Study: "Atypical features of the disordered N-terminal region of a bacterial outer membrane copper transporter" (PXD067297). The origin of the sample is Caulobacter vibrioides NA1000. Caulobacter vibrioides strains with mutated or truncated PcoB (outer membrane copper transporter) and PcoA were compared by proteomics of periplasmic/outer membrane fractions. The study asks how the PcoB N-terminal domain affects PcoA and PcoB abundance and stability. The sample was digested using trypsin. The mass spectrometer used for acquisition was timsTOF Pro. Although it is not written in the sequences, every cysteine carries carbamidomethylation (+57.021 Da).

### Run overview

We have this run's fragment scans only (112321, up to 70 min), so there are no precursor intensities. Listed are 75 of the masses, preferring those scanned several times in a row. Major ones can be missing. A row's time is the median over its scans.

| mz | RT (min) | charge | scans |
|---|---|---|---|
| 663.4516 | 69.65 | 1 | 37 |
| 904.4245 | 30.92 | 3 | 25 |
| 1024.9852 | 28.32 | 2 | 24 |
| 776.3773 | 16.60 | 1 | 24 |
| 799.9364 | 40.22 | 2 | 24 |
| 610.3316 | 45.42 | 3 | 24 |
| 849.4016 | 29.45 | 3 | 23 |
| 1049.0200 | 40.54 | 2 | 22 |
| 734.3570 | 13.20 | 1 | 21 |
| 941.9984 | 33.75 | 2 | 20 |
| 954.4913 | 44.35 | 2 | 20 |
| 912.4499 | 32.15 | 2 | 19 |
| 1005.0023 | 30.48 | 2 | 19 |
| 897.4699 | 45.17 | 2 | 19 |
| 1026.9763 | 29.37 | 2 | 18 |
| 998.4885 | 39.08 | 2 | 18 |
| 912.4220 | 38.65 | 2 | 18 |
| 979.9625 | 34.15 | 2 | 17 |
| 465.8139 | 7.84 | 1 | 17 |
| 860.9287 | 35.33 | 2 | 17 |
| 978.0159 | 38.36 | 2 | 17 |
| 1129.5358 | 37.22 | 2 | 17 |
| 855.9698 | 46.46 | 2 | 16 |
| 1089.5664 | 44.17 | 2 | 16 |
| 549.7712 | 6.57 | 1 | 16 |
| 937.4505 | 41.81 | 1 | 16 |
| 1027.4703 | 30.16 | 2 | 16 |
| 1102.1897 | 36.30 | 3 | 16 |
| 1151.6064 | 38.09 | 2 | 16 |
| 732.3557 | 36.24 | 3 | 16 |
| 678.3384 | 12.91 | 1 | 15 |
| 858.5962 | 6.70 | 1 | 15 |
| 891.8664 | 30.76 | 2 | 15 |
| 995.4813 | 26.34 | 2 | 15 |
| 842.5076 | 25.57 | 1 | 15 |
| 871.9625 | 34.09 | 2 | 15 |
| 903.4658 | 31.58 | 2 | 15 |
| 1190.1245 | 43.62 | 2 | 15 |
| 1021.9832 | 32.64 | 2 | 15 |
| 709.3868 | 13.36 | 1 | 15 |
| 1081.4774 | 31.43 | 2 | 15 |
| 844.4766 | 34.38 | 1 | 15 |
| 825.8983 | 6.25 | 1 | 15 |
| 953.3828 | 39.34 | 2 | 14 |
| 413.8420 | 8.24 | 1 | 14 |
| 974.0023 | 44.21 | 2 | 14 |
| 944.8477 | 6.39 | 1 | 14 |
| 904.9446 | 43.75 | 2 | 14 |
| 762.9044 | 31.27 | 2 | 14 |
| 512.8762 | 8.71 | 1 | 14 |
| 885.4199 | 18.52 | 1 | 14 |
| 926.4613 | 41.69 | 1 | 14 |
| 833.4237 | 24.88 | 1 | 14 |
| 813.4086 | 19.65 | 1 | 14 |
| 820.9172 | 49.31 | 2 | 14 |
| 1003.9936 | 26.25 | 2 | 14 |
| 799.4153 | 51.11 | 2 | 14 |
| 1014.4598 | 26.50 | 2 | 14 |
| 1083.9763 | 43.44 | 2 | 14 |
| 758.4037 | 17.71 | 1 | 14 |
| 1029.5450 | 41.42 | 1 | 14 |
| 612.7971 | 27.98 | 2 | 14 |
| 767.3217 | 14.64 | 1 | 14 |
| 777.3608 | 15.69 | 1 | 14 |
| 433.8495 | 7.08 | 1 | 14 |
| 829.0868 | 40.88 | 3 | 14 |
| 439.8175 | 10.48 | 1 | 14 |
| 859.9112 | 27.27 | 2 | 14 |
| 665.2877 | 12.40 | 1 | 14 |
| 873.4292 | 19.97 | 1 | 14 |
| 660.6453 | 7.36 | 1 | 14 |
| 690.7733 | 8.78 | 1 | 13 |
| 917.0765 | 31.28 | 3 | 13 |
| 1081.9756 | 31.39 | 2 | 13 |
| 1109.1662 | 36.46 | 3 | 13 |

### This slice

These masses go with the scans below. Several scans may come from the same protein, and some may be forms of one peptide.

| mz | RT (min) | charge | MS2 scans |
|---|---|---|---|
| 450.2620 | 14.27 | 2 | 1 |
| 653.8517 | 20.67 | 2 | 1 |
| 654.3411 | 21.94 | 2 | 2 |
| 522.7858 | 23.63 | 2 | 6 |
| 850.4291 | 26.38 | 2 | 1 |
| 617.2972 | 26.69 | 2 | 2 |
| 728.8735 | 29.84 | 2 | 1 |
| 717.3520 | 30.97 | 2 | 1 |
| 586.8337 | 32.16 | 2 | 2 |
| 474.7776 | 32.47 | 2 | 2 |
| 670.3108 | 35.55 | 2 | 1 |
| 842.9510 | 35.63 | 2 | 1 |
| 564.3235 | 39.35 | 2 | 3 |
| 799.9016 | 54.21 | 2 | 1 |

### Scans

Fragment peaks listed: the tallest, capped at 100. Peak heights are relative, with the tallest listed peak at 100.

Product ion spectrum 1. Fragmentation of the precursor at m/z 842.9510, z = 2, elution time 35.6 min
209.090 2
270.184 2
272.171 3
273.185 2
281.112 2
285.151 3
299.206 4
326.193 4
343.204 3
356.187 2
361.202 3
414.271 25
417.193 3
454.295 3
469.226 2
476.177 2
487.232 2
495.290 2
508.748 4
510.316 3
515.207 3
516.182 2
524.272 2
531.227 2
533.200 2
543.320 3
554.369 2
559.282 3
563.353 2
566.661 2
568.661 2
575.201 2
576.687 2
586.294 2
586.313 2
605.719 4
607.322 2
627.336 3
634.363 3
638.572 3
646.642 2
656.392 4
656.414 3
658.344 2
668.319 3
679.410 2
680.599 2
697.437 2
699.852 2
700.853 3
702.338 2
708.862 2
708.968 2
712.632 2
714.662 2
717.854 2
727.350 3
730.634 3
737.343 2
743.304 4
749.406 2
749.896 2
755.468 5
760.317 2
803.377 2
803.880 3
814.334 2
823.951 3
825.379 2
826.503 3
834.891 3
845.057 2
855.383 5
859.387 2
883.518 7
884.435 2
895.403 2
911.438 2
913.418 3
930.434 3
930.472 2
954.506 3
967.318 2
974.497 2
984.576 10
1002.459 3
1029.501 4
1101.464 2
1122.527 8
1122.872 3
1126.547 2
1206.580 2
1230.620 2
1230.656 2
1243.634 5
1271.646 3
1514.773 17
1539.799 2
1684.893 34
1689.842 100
Assignments: 414.27 -> y4, 543.32 -> y5, 656.39 -> y6, 755.47 -> y7, 826.50 -> y8, 883.52 -> y9, 984.58 -> y10, 1230.66 -> y12, 1514.77 -> y15, 270.18 -> b3, 586.29 -> b6, 859.39 -> b9, 930.43 -> b10, 1029.50 -> b11, 1271.65 -> b13, 299.21 -> y3-H2O, 607.32 -> y12-NH3++, 699.85 -> y14-NH3++, 913.42 -> b10-NH3, 1243.63 -> a13, 1684.89 -> parent, 476.18 -> int QMDT
Proposed sequence: AVVGQMDTGAVLEPAVK (secure, 99%)
From: Dehydratase, IlvD/Edd family (CC_1421, Q9A8D3)

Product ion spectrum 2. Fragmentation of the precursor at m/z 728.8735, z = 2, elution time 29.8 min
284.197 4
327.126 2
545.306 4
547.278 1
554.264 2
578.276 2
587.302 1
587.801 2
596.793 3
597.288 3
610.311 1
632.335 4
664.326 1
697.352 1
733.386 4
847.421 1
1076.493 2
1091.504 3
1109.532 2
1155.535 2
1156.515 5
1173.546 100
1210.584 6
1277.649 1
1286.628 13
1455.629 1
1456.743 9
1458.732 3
Assignments: 545.31 -> y5, 632.34 -> y6, 733.39 -> y7, 847.42 -> y8, 1076.49 -> y10, 1173.55 -> y11, 1286.63 -> y12, 284.20 -> b3, 610.31 -> b6, 1155.54 -> y11-H2O, 1156.52 -> y11-NH3, 578.28 -> y11-H2O++, 1456.74 -> parent
Proposed sequence: GLLPDNNTSADAIR (secure, 99%)
From: peptidoglycan lytic exotransglycosylase (CCNA_03856, A0A0H3CDC9)

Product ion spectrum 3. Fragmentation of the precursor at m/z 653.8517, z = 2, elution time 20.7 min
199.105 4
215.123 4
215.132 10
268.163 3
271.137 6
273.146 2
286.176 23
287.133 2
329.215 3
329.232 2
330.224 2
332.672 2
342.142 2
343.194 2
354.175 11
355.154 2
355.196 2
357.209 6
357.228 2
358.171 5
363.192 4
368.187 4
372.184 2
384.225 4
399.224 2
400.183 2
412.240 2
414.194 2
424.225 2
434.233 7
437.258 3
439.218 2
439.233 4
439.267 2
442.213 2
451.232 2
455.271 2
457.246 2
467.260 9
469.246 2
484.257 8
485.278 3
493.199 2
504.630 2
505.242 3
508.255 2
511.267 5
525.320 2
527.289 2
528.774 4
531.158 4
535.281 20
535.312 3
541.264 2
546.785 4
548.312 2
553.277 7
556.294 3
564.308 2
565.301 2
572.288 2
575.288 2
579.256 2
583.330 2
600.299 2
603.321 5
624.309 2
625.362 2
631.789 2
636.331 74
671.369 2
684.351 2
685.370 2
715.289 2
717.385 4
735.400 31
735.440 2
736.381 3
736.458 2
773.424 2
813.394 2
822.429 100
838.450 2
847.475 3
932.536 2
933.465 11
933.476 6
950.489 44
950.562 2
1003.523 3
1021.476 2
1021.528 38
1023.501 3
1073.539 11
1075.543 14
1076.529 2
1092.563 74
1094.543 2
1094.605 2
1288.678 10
Assignments: 363.19 -> y3, 434.23 -> y4, 535.28 -> y5, 636.33 -> y6, 735.40 -> y7, 822.43 -> y8, 950.49 -> y9, 1021.53 -> y10, 511.27 -> y10++, 1092.56 -> y11, 546.79 -> y11++, 603.32 -> y12++, 286.18 -> b3, 357.21 -> b4, 485.28 -> b5, 671.37 -> b7, 717.39 -> y7-H2O, 933.47 -> y9-NH3, 1003.52 -> y10-H2O, 1075.54 -> y11-NH3, 268.16 -> b3-H2O, 467.26 -> b5-H2O, 271.14 -> int AAQ, 287.13 -> int AQS, 358.17 -> int AAQS, 384.23 -> int IAAQ
Proposed sequence: TIAAQSVTTATSR (secure, 99%)
From: Cation pump-linked membrane protein fixH (fixH, A0A0H3C9G3)

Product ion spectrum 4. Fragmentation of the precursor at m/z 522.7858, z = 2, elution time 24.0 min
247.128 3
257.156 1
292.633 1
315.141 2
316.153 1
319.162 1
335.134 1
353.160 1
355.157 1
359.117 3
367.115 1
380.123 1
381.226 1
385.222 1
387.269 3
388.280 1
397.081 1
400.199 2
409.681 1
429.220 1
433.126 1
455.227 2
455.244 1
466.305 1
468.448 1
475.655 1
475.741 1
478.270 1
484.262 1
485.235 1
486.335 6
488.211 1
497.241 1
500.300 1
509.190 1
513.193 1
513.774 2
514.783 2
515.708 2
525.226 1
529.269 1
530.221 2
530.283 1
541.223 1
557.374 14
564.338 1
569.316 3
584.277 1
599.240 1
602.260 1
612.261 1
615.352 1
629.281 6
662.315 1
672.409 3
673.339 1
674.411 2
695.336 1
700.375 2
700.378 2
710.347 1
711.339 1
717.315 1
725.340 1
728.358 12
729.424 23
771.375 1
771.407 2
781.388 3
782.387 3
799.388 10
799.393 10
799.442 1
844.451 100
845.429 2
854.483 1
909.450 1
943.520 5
Assignments: 387.27 -> y3, 486.34 -> y4, 557.37 -> y5, 672.41 -> y6, 729.42 -> y7, 844.45 -> y8, 943.52 -> y9, 316.15 -> b3, 771.38 -> b8, 257.16 -> y2-NH3, 355.16 -> b4-H2O, 541.22 -> b6-H2O, 513.77 -> parent-H2O++, 359.12 -> int DGDA
Proposed sequence: TVDGDAVIVR (secure, 99%)
From: Cation pump-linked membrane protein fixH (fixH, A0A0H3C9G3)

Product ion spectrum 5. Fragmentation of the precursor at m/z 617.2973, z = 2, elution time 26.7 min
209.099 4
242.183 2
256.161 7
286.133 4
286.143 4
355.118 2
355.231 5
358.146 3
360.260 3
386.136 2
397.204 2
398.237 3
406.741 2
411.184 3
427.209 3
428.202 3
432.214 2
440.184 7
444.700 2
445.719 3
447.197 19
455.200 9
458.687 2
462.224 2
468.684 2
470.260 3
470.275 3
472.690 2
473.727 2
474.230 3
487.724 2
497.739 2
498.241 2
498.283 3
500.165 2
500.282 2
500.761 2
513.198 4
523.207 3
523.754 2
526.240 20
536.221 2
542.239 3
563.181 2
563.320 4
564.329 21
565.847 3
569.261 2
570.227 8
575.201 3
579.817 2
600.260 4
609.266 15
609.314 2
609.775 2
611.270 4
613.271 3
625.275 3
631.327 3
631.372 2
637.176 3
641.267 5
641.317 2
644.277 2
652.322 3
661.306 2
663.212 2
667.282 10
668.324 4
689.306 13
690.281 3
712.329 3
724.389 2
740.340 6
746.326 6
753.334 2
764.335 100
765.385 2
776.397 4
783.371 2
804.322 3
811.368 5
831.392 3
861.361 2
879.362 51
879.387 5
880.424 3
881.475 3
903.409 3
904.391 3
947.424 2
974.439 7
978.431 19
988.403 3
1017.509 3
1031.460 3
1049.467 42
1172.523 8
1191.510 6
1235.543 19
Assignments: 447.20 -> y4, 667.28 -> y6, 764.34 -> y7, 879.36 -> y8, 440.18 -> y8++, 978.43 -> y9, 1049.47 -> y10, 355.23 -> b4, 470.26 -> b5, 1031.46 -> y10-H2O, 455.20 -> int PGYH, 526.24 -> int PGYHA, 689.31 -> int PGYHAY
Proposed sequence: AIAVDPGYHAYG (secure, 99%)
From: peptidoglycan lytic exotransglycosylase (CCNA_03856, A0A0H3CDC9)

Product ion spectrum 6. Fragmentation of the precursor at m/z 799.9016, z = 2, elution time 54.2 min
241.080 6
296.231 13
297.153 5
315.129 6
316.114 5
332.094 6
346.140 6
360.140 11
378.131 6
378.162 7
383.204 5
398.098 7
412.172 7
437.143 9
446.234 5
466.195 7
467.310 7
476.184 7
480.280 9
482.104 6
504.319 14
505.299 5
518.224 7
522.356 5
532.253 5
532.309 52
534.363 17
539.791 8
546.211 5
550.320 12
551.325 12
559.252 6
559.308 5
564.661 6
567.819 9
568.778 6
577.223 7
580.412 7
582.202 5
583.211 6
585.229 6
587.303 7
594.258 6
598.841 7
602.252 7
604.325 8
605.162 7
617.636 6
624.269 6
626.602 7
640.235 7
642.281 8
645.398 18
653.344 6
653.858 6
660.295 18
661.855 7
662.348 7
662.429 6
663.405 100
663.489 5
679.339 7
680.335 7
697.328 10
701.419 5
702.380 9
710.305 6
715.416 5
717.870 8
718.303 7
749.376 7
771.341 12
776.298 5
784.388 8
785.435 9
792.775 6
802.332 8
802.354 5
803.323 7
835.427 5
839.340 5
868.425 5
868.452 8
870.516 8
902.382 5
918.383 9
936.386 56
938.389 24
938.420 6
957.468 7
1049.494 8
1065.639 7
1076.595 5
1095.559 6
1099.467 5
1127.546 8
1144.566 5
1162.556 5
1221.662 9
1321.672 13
Assignments: 640.24 -> y5, 839.34 -> y8, 936.39 -> y9, 1049.49 -> y10, 1162.56 -> y11, 550.32 -> b5, 663.41 -> b6, 1221.66 -> b12, 360.14 -> y3-H2O, 918.38 -> y9-H2O, 1144.57 -> y11-H2O, 532.31 -> b5-H2O, 645.40 -> b6-H2O, 870.52 -> b9-H2O, 297.15 -> int PGAA, 315.13 -> int GAAD, 378.16 -> int FTE, 534.36 -> int PPILL, 559.25 -> int PGAADF
Proposed sequence: EPPILLPGAADFTEE (probable, 90%)
From: Probable GTP-binding protein EngB (engB, B8H1E7)

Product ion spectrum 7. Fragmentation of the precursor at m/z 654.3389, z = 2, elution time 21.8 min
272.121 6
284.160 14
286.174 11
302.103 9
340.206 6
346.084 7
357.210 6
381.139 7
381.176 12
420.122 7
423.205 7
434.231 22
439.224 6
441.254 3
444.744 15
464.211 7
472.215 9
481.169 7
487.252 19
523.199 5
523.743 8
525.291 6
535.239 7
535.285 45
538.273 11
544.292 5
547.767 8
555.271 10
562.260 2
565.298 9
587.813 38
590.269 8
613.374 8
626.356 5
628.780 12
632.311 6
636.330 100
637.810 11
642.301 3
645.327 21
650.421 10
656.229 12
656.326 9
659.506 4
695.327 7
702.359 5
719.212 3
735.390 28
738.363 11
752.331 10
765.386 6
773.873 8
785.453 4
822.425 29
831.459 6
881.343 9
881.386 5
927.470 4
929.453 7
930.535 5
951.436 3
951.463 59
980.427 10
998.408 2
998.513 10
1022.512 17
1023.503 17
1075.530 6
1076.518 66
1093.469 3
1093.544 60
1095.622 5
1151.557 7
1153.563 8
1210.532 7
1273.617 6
Relative to scan 3, this peptide measures about 0.97 Da heavier. Shared peaks include scan 3's b3, b4, y4, y5, y6, y7 and y8. Shifted by that mass: scan 3's y9 to 951.46, y10 to 1022.51, y11 to 1093.54.
Assignments: 434.23 -> y4, 535.29 -> y5, 636.33 -> y6, 735.39 -> y7, 822.43 -> y8, 951.46 -> y9, 1022.51 -> y10, 1093.54 -> y11, 286.17 -> b3, 357.21 -> b4, 1075.53 -> y11-H2O, 1076.52 -> y11-NH3, 538.27 -> y11-H2O++, 555.27 -> b6-H2O, 927.47 -> b10-H2O, 645.33 -> parent-H2O++, 272.12 -> int AAQ[Deamidated]
Proposed sequence: TIAAQ[Deamidated]SVTTATSR (secure, 99%)
From: Cation pump-linked membrane protein fixH (fixH, A0A0H3C9G3)

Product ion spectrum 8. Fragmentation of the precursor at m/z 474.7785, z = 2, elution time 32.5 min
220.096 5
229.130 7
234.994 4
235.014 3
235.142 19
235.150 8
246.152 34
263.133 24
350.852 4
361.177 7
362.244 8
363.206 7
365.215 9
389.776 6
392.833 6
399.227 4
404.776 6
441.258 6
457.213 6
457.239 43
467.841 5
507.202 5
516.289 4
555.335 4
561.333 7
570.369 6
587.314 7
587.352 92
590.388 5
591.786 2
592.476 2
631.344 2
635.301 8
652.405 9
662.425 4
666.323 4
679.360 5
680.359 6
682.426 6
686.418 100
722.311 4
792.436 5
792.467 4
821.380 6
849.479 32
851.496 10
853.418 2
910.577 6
Assignments: 246.15 -> y2, 361.18 -> y3, 587.35 -> y5, 686.42 -> y6, 849.48 -> y7, 229.13 -> y2-NH3, 457.24 -> y4-NH3, 570.37 -> b5-H2O, 235.14 -> a2
Proposed sequence: VYVLIDAR (secure, 99%)
From: Probable GTP-binding protein EngB (engB, B8H1E7)

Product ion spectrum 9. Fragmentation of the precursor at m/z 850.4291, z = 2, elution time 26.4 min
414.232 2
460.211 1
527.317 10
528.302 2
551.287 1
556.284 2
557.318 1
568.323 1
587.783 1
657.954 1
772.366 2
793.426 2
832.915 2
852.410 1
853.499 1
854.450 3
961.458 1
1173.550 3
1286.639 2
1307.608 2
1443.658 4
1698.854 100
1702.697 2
Relative to scan 2, the neutral mass is about 243.11 Da heavier. Shared peaks include that scan's y11 and y12. Moved by the same mass: scan 2's b3 to 527.32 (b5 here).
Assignments: 961.46 -> y9, 1173.55 -> y11, 1286.64 -> y12, 414.23 -> b4, 527.32 -> b5
Proposed sequence: DKGLLPDNNTSADAIR (uncertain, 60%)
From: peptidoglycan lytic exotransglycosylase (CCNA_03856, A0A0H3CDC9), if the peptide is right

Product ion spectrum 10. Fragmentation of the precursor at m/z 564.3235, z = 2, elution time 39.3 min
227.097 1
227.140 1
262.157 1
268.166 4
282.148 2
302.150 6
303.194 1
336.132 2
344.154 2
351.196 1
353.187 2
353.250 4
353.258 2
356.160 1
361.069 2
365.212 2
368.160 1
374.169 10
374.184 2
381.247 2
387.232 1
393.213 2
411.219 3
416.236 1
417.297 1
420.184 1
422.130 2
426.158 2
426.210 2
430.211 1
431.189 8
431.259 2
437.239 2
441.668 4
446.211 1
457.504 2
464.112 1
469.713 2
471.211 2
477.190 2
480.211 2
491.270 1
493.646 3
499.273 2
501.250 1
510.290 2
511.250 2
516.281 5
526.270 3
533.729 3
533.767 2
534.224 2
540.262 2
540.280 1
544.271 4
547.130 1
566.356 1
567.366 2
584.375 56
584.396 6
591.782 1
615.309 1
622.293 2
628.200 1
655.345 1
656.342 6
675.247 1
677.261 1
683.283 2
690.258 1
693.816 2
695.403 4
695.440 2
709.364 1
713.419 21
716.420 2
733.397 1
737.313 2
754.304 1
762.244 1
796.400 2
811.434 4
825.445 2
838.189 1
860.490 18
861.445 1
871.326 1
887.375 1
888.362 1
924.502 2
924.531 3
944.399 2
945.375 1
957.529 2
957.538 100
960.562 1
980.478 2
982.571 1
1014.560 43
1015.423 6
Assignments: 584.38 -> y6, 713.42 -> y7, 860.49 -> y8, 957.54 -> y9, 1014.56 -> y10, 268.17 -> b3, 544.27 -> b5, 825.45 -> b8, 924.53 -> b9, 695.40 -> y7-H2O, 499.27 -> y10-NH3++, 526.27 -> b5-H2O, 516.28 -> a5, 302.15 -> int GPF, 356.16 -> int PFE-H2O, 374.17 -> int PFE, 381.25 -> int PALV, 431.19 -> int GPFE, 655.35 -> int PFEPAL
Proposed sequence: LGPFEPALVGK (secure, 99%)
From: peptidoglycan lytic exotransglycosylase (CCNA_03856, A0A0H3CDC9)

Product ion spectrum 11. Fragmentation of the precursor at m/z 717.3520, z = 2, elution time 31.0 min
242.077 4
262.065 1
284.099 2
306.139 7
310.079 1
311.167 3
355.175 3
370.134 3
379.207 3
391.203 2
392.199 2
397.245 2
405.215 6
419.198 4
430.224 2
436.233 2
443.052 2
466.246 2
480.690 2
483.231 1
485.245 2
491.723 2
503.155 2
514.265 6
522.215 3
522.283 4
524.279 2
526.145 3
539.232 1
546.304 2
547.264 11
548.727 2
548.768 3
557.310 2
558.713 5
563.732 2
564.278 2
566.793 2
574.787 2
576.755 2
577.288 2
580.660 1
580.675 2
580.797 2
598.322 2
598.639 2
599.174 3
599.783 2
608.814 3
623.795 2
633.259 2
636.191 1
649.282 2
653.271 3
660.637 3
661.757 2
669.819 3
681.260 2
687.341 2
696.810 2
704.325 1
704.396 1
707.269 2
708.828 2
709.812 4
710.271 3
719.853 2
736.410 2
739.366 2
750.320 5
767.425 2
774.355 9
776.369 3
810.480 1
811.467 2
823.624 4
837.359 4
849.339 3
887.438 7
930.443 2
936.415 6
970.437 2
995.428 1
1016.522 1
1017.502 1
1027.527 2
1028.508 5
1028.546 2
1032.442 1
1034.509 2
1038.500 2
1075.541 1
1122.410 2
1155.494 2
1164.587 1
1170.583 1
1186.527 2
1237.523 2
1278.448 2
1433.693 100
Assignments: 774.36 -> y7, 887.44 -> y8, 419.20 -> b4, 547.26 -> b5, 379.21 -> b7++, 708.83 -> parent-NH3++, 1433.69 -> parent
Proposed sequence: [Gln->pyro-Glu]-QGIHQLPCIGDGR (probable, 85%)
From: Dehydratase, IlvD/Edd family (CC_1421, Q9A8D3)

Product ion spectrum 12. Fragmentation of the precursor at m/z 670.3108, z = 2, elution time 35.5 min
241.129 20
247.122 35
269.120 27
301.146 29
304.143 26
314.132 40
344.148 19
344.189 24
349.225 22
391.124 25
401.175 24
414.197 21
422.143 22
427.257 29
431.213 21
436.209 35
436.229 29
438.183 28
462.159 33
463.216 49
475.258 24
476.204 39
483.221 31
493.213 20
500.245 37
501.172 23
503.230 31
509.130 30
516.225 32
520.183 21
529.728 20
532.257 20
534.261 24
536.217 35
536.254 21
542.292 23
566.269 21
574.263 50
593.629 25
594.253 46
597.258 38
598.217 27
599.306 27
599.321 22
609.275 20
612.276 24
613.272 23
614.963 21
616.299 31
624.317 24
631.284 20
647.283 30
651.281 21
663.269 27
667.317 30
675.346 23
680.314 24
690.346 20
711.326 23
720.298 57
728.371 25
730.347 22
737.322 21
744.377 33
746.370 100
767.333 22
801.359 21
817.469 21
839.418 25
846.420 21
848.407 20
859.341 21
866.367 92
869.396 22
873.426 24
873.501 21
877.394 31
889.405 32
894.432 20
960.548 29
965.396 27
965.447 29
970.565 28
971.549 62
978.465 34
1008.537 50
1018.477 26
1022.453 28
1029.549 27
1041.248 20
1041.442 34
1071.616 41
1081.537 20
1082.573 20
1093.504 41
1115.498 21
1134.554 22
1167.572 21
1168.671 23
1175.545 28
Assignments: 746.37 -> y9, 877.39 -> y10, 463.22 -> b4, 594.25 -> b5, 651.28 -> b6, 866.37 -> b9, 965.45 -> b10, 1093.50 -> b12, 728.37 -> y9-H2O, 1022.45 -> y11-H2O, 720.30 -> b7-H2O, 1018.48 -> b11-H2O
Proposed sequence: ADLYMGSGAVAGVE (favoured, 80%)
From: peptidoglycan lytic exotransglycosylase (CCNA_03856, A0A0H3CDC9), if the peptide is right

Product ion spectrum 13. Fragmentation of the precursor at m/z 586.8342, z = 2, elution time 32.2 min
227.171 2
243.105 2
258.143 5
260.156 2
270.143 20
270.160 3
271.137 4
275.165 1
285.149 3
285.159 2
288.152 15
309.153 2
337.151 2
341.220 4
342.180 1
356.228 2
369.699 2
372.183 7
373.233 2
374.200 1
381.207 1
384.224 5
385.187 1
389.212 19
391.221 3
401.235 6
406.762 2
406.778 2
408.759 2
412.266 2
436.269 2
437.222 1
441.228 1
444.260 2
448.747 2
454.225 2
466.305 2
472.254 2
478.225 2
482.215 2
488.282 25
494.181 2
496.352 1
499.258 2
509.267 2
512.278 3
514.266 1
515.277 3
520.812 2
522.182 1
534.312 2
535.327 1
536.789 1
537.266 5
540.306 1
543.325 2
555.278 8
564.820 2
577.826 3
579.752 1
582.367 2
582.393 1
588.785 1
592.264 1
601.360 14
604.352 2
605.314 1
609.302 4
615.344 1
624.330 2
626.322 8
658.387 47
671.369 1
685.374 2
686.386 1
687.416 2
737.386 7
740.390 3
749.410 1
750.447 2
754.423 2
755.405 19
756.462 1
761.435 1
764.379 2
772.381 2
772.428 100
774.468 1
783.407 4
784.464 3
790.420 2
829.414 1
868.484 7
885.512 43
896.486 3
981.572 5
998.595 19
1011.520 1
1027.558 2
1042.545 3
Assignments: 389.21 -> y3, 488.28 -> y4, 601.36 -> y5, 658.39 -> y6, 772.43 -> y7, 885.51 -> y8, 998.60 -> y9, 543.33 -> y10++, 288.15 -> b3, 401.24 -> b4, 515.28 -> b5, 784.46 -> b8, 258.14 -> y2-NH3, 372.18 -> y3-NH3, 755.41 -> y7-NH3, 868.48 -> y8-NH3, 981.57 -> y9-NH3, 534.31 -> y10-H2O++, 270.14 -> b3-H2O, 555.28 -> b6-NH3, 260.16 -> a3, 756.46 -> a8, 577.83 -> parent-H2O++, 243.11 -> int NQ, 384.22 -> int NGLV
Proposed sequence: SSLINGLVNQK (secure, 99%)
From: Probable GTP-binding protein EngB (engB, B8H1E7)

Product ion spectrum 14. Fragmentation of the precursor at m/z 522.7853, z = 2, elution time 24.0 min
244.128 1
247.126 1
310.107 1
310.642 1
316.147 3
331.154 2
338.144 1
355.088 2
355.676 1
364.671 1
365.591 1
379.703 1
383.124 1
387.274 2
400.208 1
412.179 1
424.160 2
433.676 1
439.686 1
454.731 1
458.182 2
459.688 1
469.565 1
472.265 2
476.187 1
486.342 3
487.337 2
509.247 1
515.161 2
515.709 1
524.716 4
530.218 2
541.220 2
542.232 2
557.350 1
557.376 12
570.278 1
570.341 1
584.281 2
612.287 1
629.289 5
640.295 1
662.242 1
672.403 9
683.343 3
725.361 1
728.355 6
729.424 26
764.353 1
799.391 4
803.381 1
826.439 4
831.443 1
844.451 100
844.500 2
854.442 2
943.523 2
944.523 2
Same precursor as scan 4 and at about the same time. Recurring here: that scan's b3, y3, y4, y5, y6, y7, y8 and y9.
Assignments: 387.27 -> y3, 486.34 -> y4, 557.38 -> y5, 672.40 -> y6, 729.42 -> y7, 844.45 -> y8, 943.52 -> y9, 472.27 -> y9++, 316.15 -> b3, 826.44 -> y8-H2O, 541.22 -> b6-H2O, 640.30 -> b7-H2O, 944.52 -> y9 isotope
Proposed sequence: TVDGDAVIVR (secure, 99%)
From: Cation pump-linked membrane protein fixH (fixH, A0A0H3C9G3)

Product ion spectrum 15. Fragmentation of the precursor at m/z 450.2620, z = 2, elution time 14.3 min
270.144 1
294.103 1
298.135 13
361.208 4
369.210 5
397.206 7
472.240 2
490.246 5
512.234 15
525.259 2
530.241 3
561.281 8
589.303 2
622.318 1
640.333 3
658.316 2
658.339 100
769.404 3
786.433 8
Assignments: 361.21 -> y3, 490.25 -> y4, 561.28 -> y5, 658.34 -> y6, 786.43 -> y7, 472.24 -> y4-H2O, 640.33 -> y6-H2O, 769.40 -> y7-NH3, 397.21 -> int PAEV, 512.23 -> int PAEVD
Proposed sequence: IKPAEVDK (secure, 99%)
From: Probable GTP-binding protein EngB (engB, B8H1E7)

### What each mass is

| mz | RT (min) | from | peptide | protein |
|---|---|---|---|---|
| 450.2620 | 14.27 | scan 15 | IKPAEVDK | engB |
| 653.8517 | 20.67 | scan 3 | TIAAQSVTTATSR | fixH |
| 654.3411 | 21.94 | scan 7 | TIAAQ[Deamidated]SVTTATSR | fixH |
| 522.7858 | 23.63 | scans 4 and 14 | TVDGDAVIVR | fixH |
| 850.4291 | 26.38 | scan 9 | DKGLLPDNNTSADAIR (uncertain) | peptidoglycan lytic exotransglycosylase (A0A0H3CDC9), if the peptide is right |
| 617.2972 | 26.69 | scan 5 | AIAVDPGYHAYG | peptidoglycan lytic exotransglycosylase (A0A0H3CDC9) |
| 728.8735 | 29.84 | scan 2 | GLLPDNNTSADAIR | peptidoglycan lytic exotransglycosylase (A0A0H3CDC9) |
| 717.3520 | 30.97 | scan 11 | [Gln->pyro-Glu]-QGIHQLPCIGDGR | Dehydratase, IlvD/Edd family (Q9A8D3) |
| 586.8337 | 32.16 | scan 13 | SSLINGLVNQK | engB |
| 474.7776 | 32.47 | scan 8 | VYVLIDAR | engB |
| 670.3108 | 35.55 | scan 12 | ADLYMGSGAVAGVE (uncertain) | peptidoglycan lytic exotransglycosylase (A0A0H3CDC9), if the peptide is right |
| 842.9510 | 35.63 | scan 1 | AVVGQMDTGAVLEPAVK | Dehydratase, IlvD/Edd family (Q9A8D3) |
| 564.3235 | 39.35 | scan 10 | LGPFEPALVGK | peptidoglycan lytic exotransglycosylase (A0A0H3CDC9) |
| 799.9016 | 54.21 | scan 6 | EPPILLPGAADFTEE | engB |

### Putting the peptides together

- Scans 1 and 11: 2 peptides of Dehydratase, IlvD/Edd family (CC_1421, Q9A8D3). These scans cover residues 479-491 and 569-585 of its 600 residues.
- Scans 2, 5 and 10: 3 peptides of peptidoglycan lytic exotransglycosylase (CCNA_03856, A0A0H3CDC9). These scans cover residues 167-177, 256-269 and 316-327 of its 395 residues. Scans 9 and 12 may belong here too.
- Scans 3, 4, 7 and 14: 2 peptides of Cation pump-linked membrane protein fixH (fixH, A0A0H3C9G3). These scans cover residues 2-14 and 85-94 of its 166 residues.
- Scans 6, 8, 13 and 15: 4 peptides of Probable GTP-binding protein EngB (engB, B8H1E7). These scans cover residues 10-24, 68-78, 140-147 and 178-185 of its 229 residues.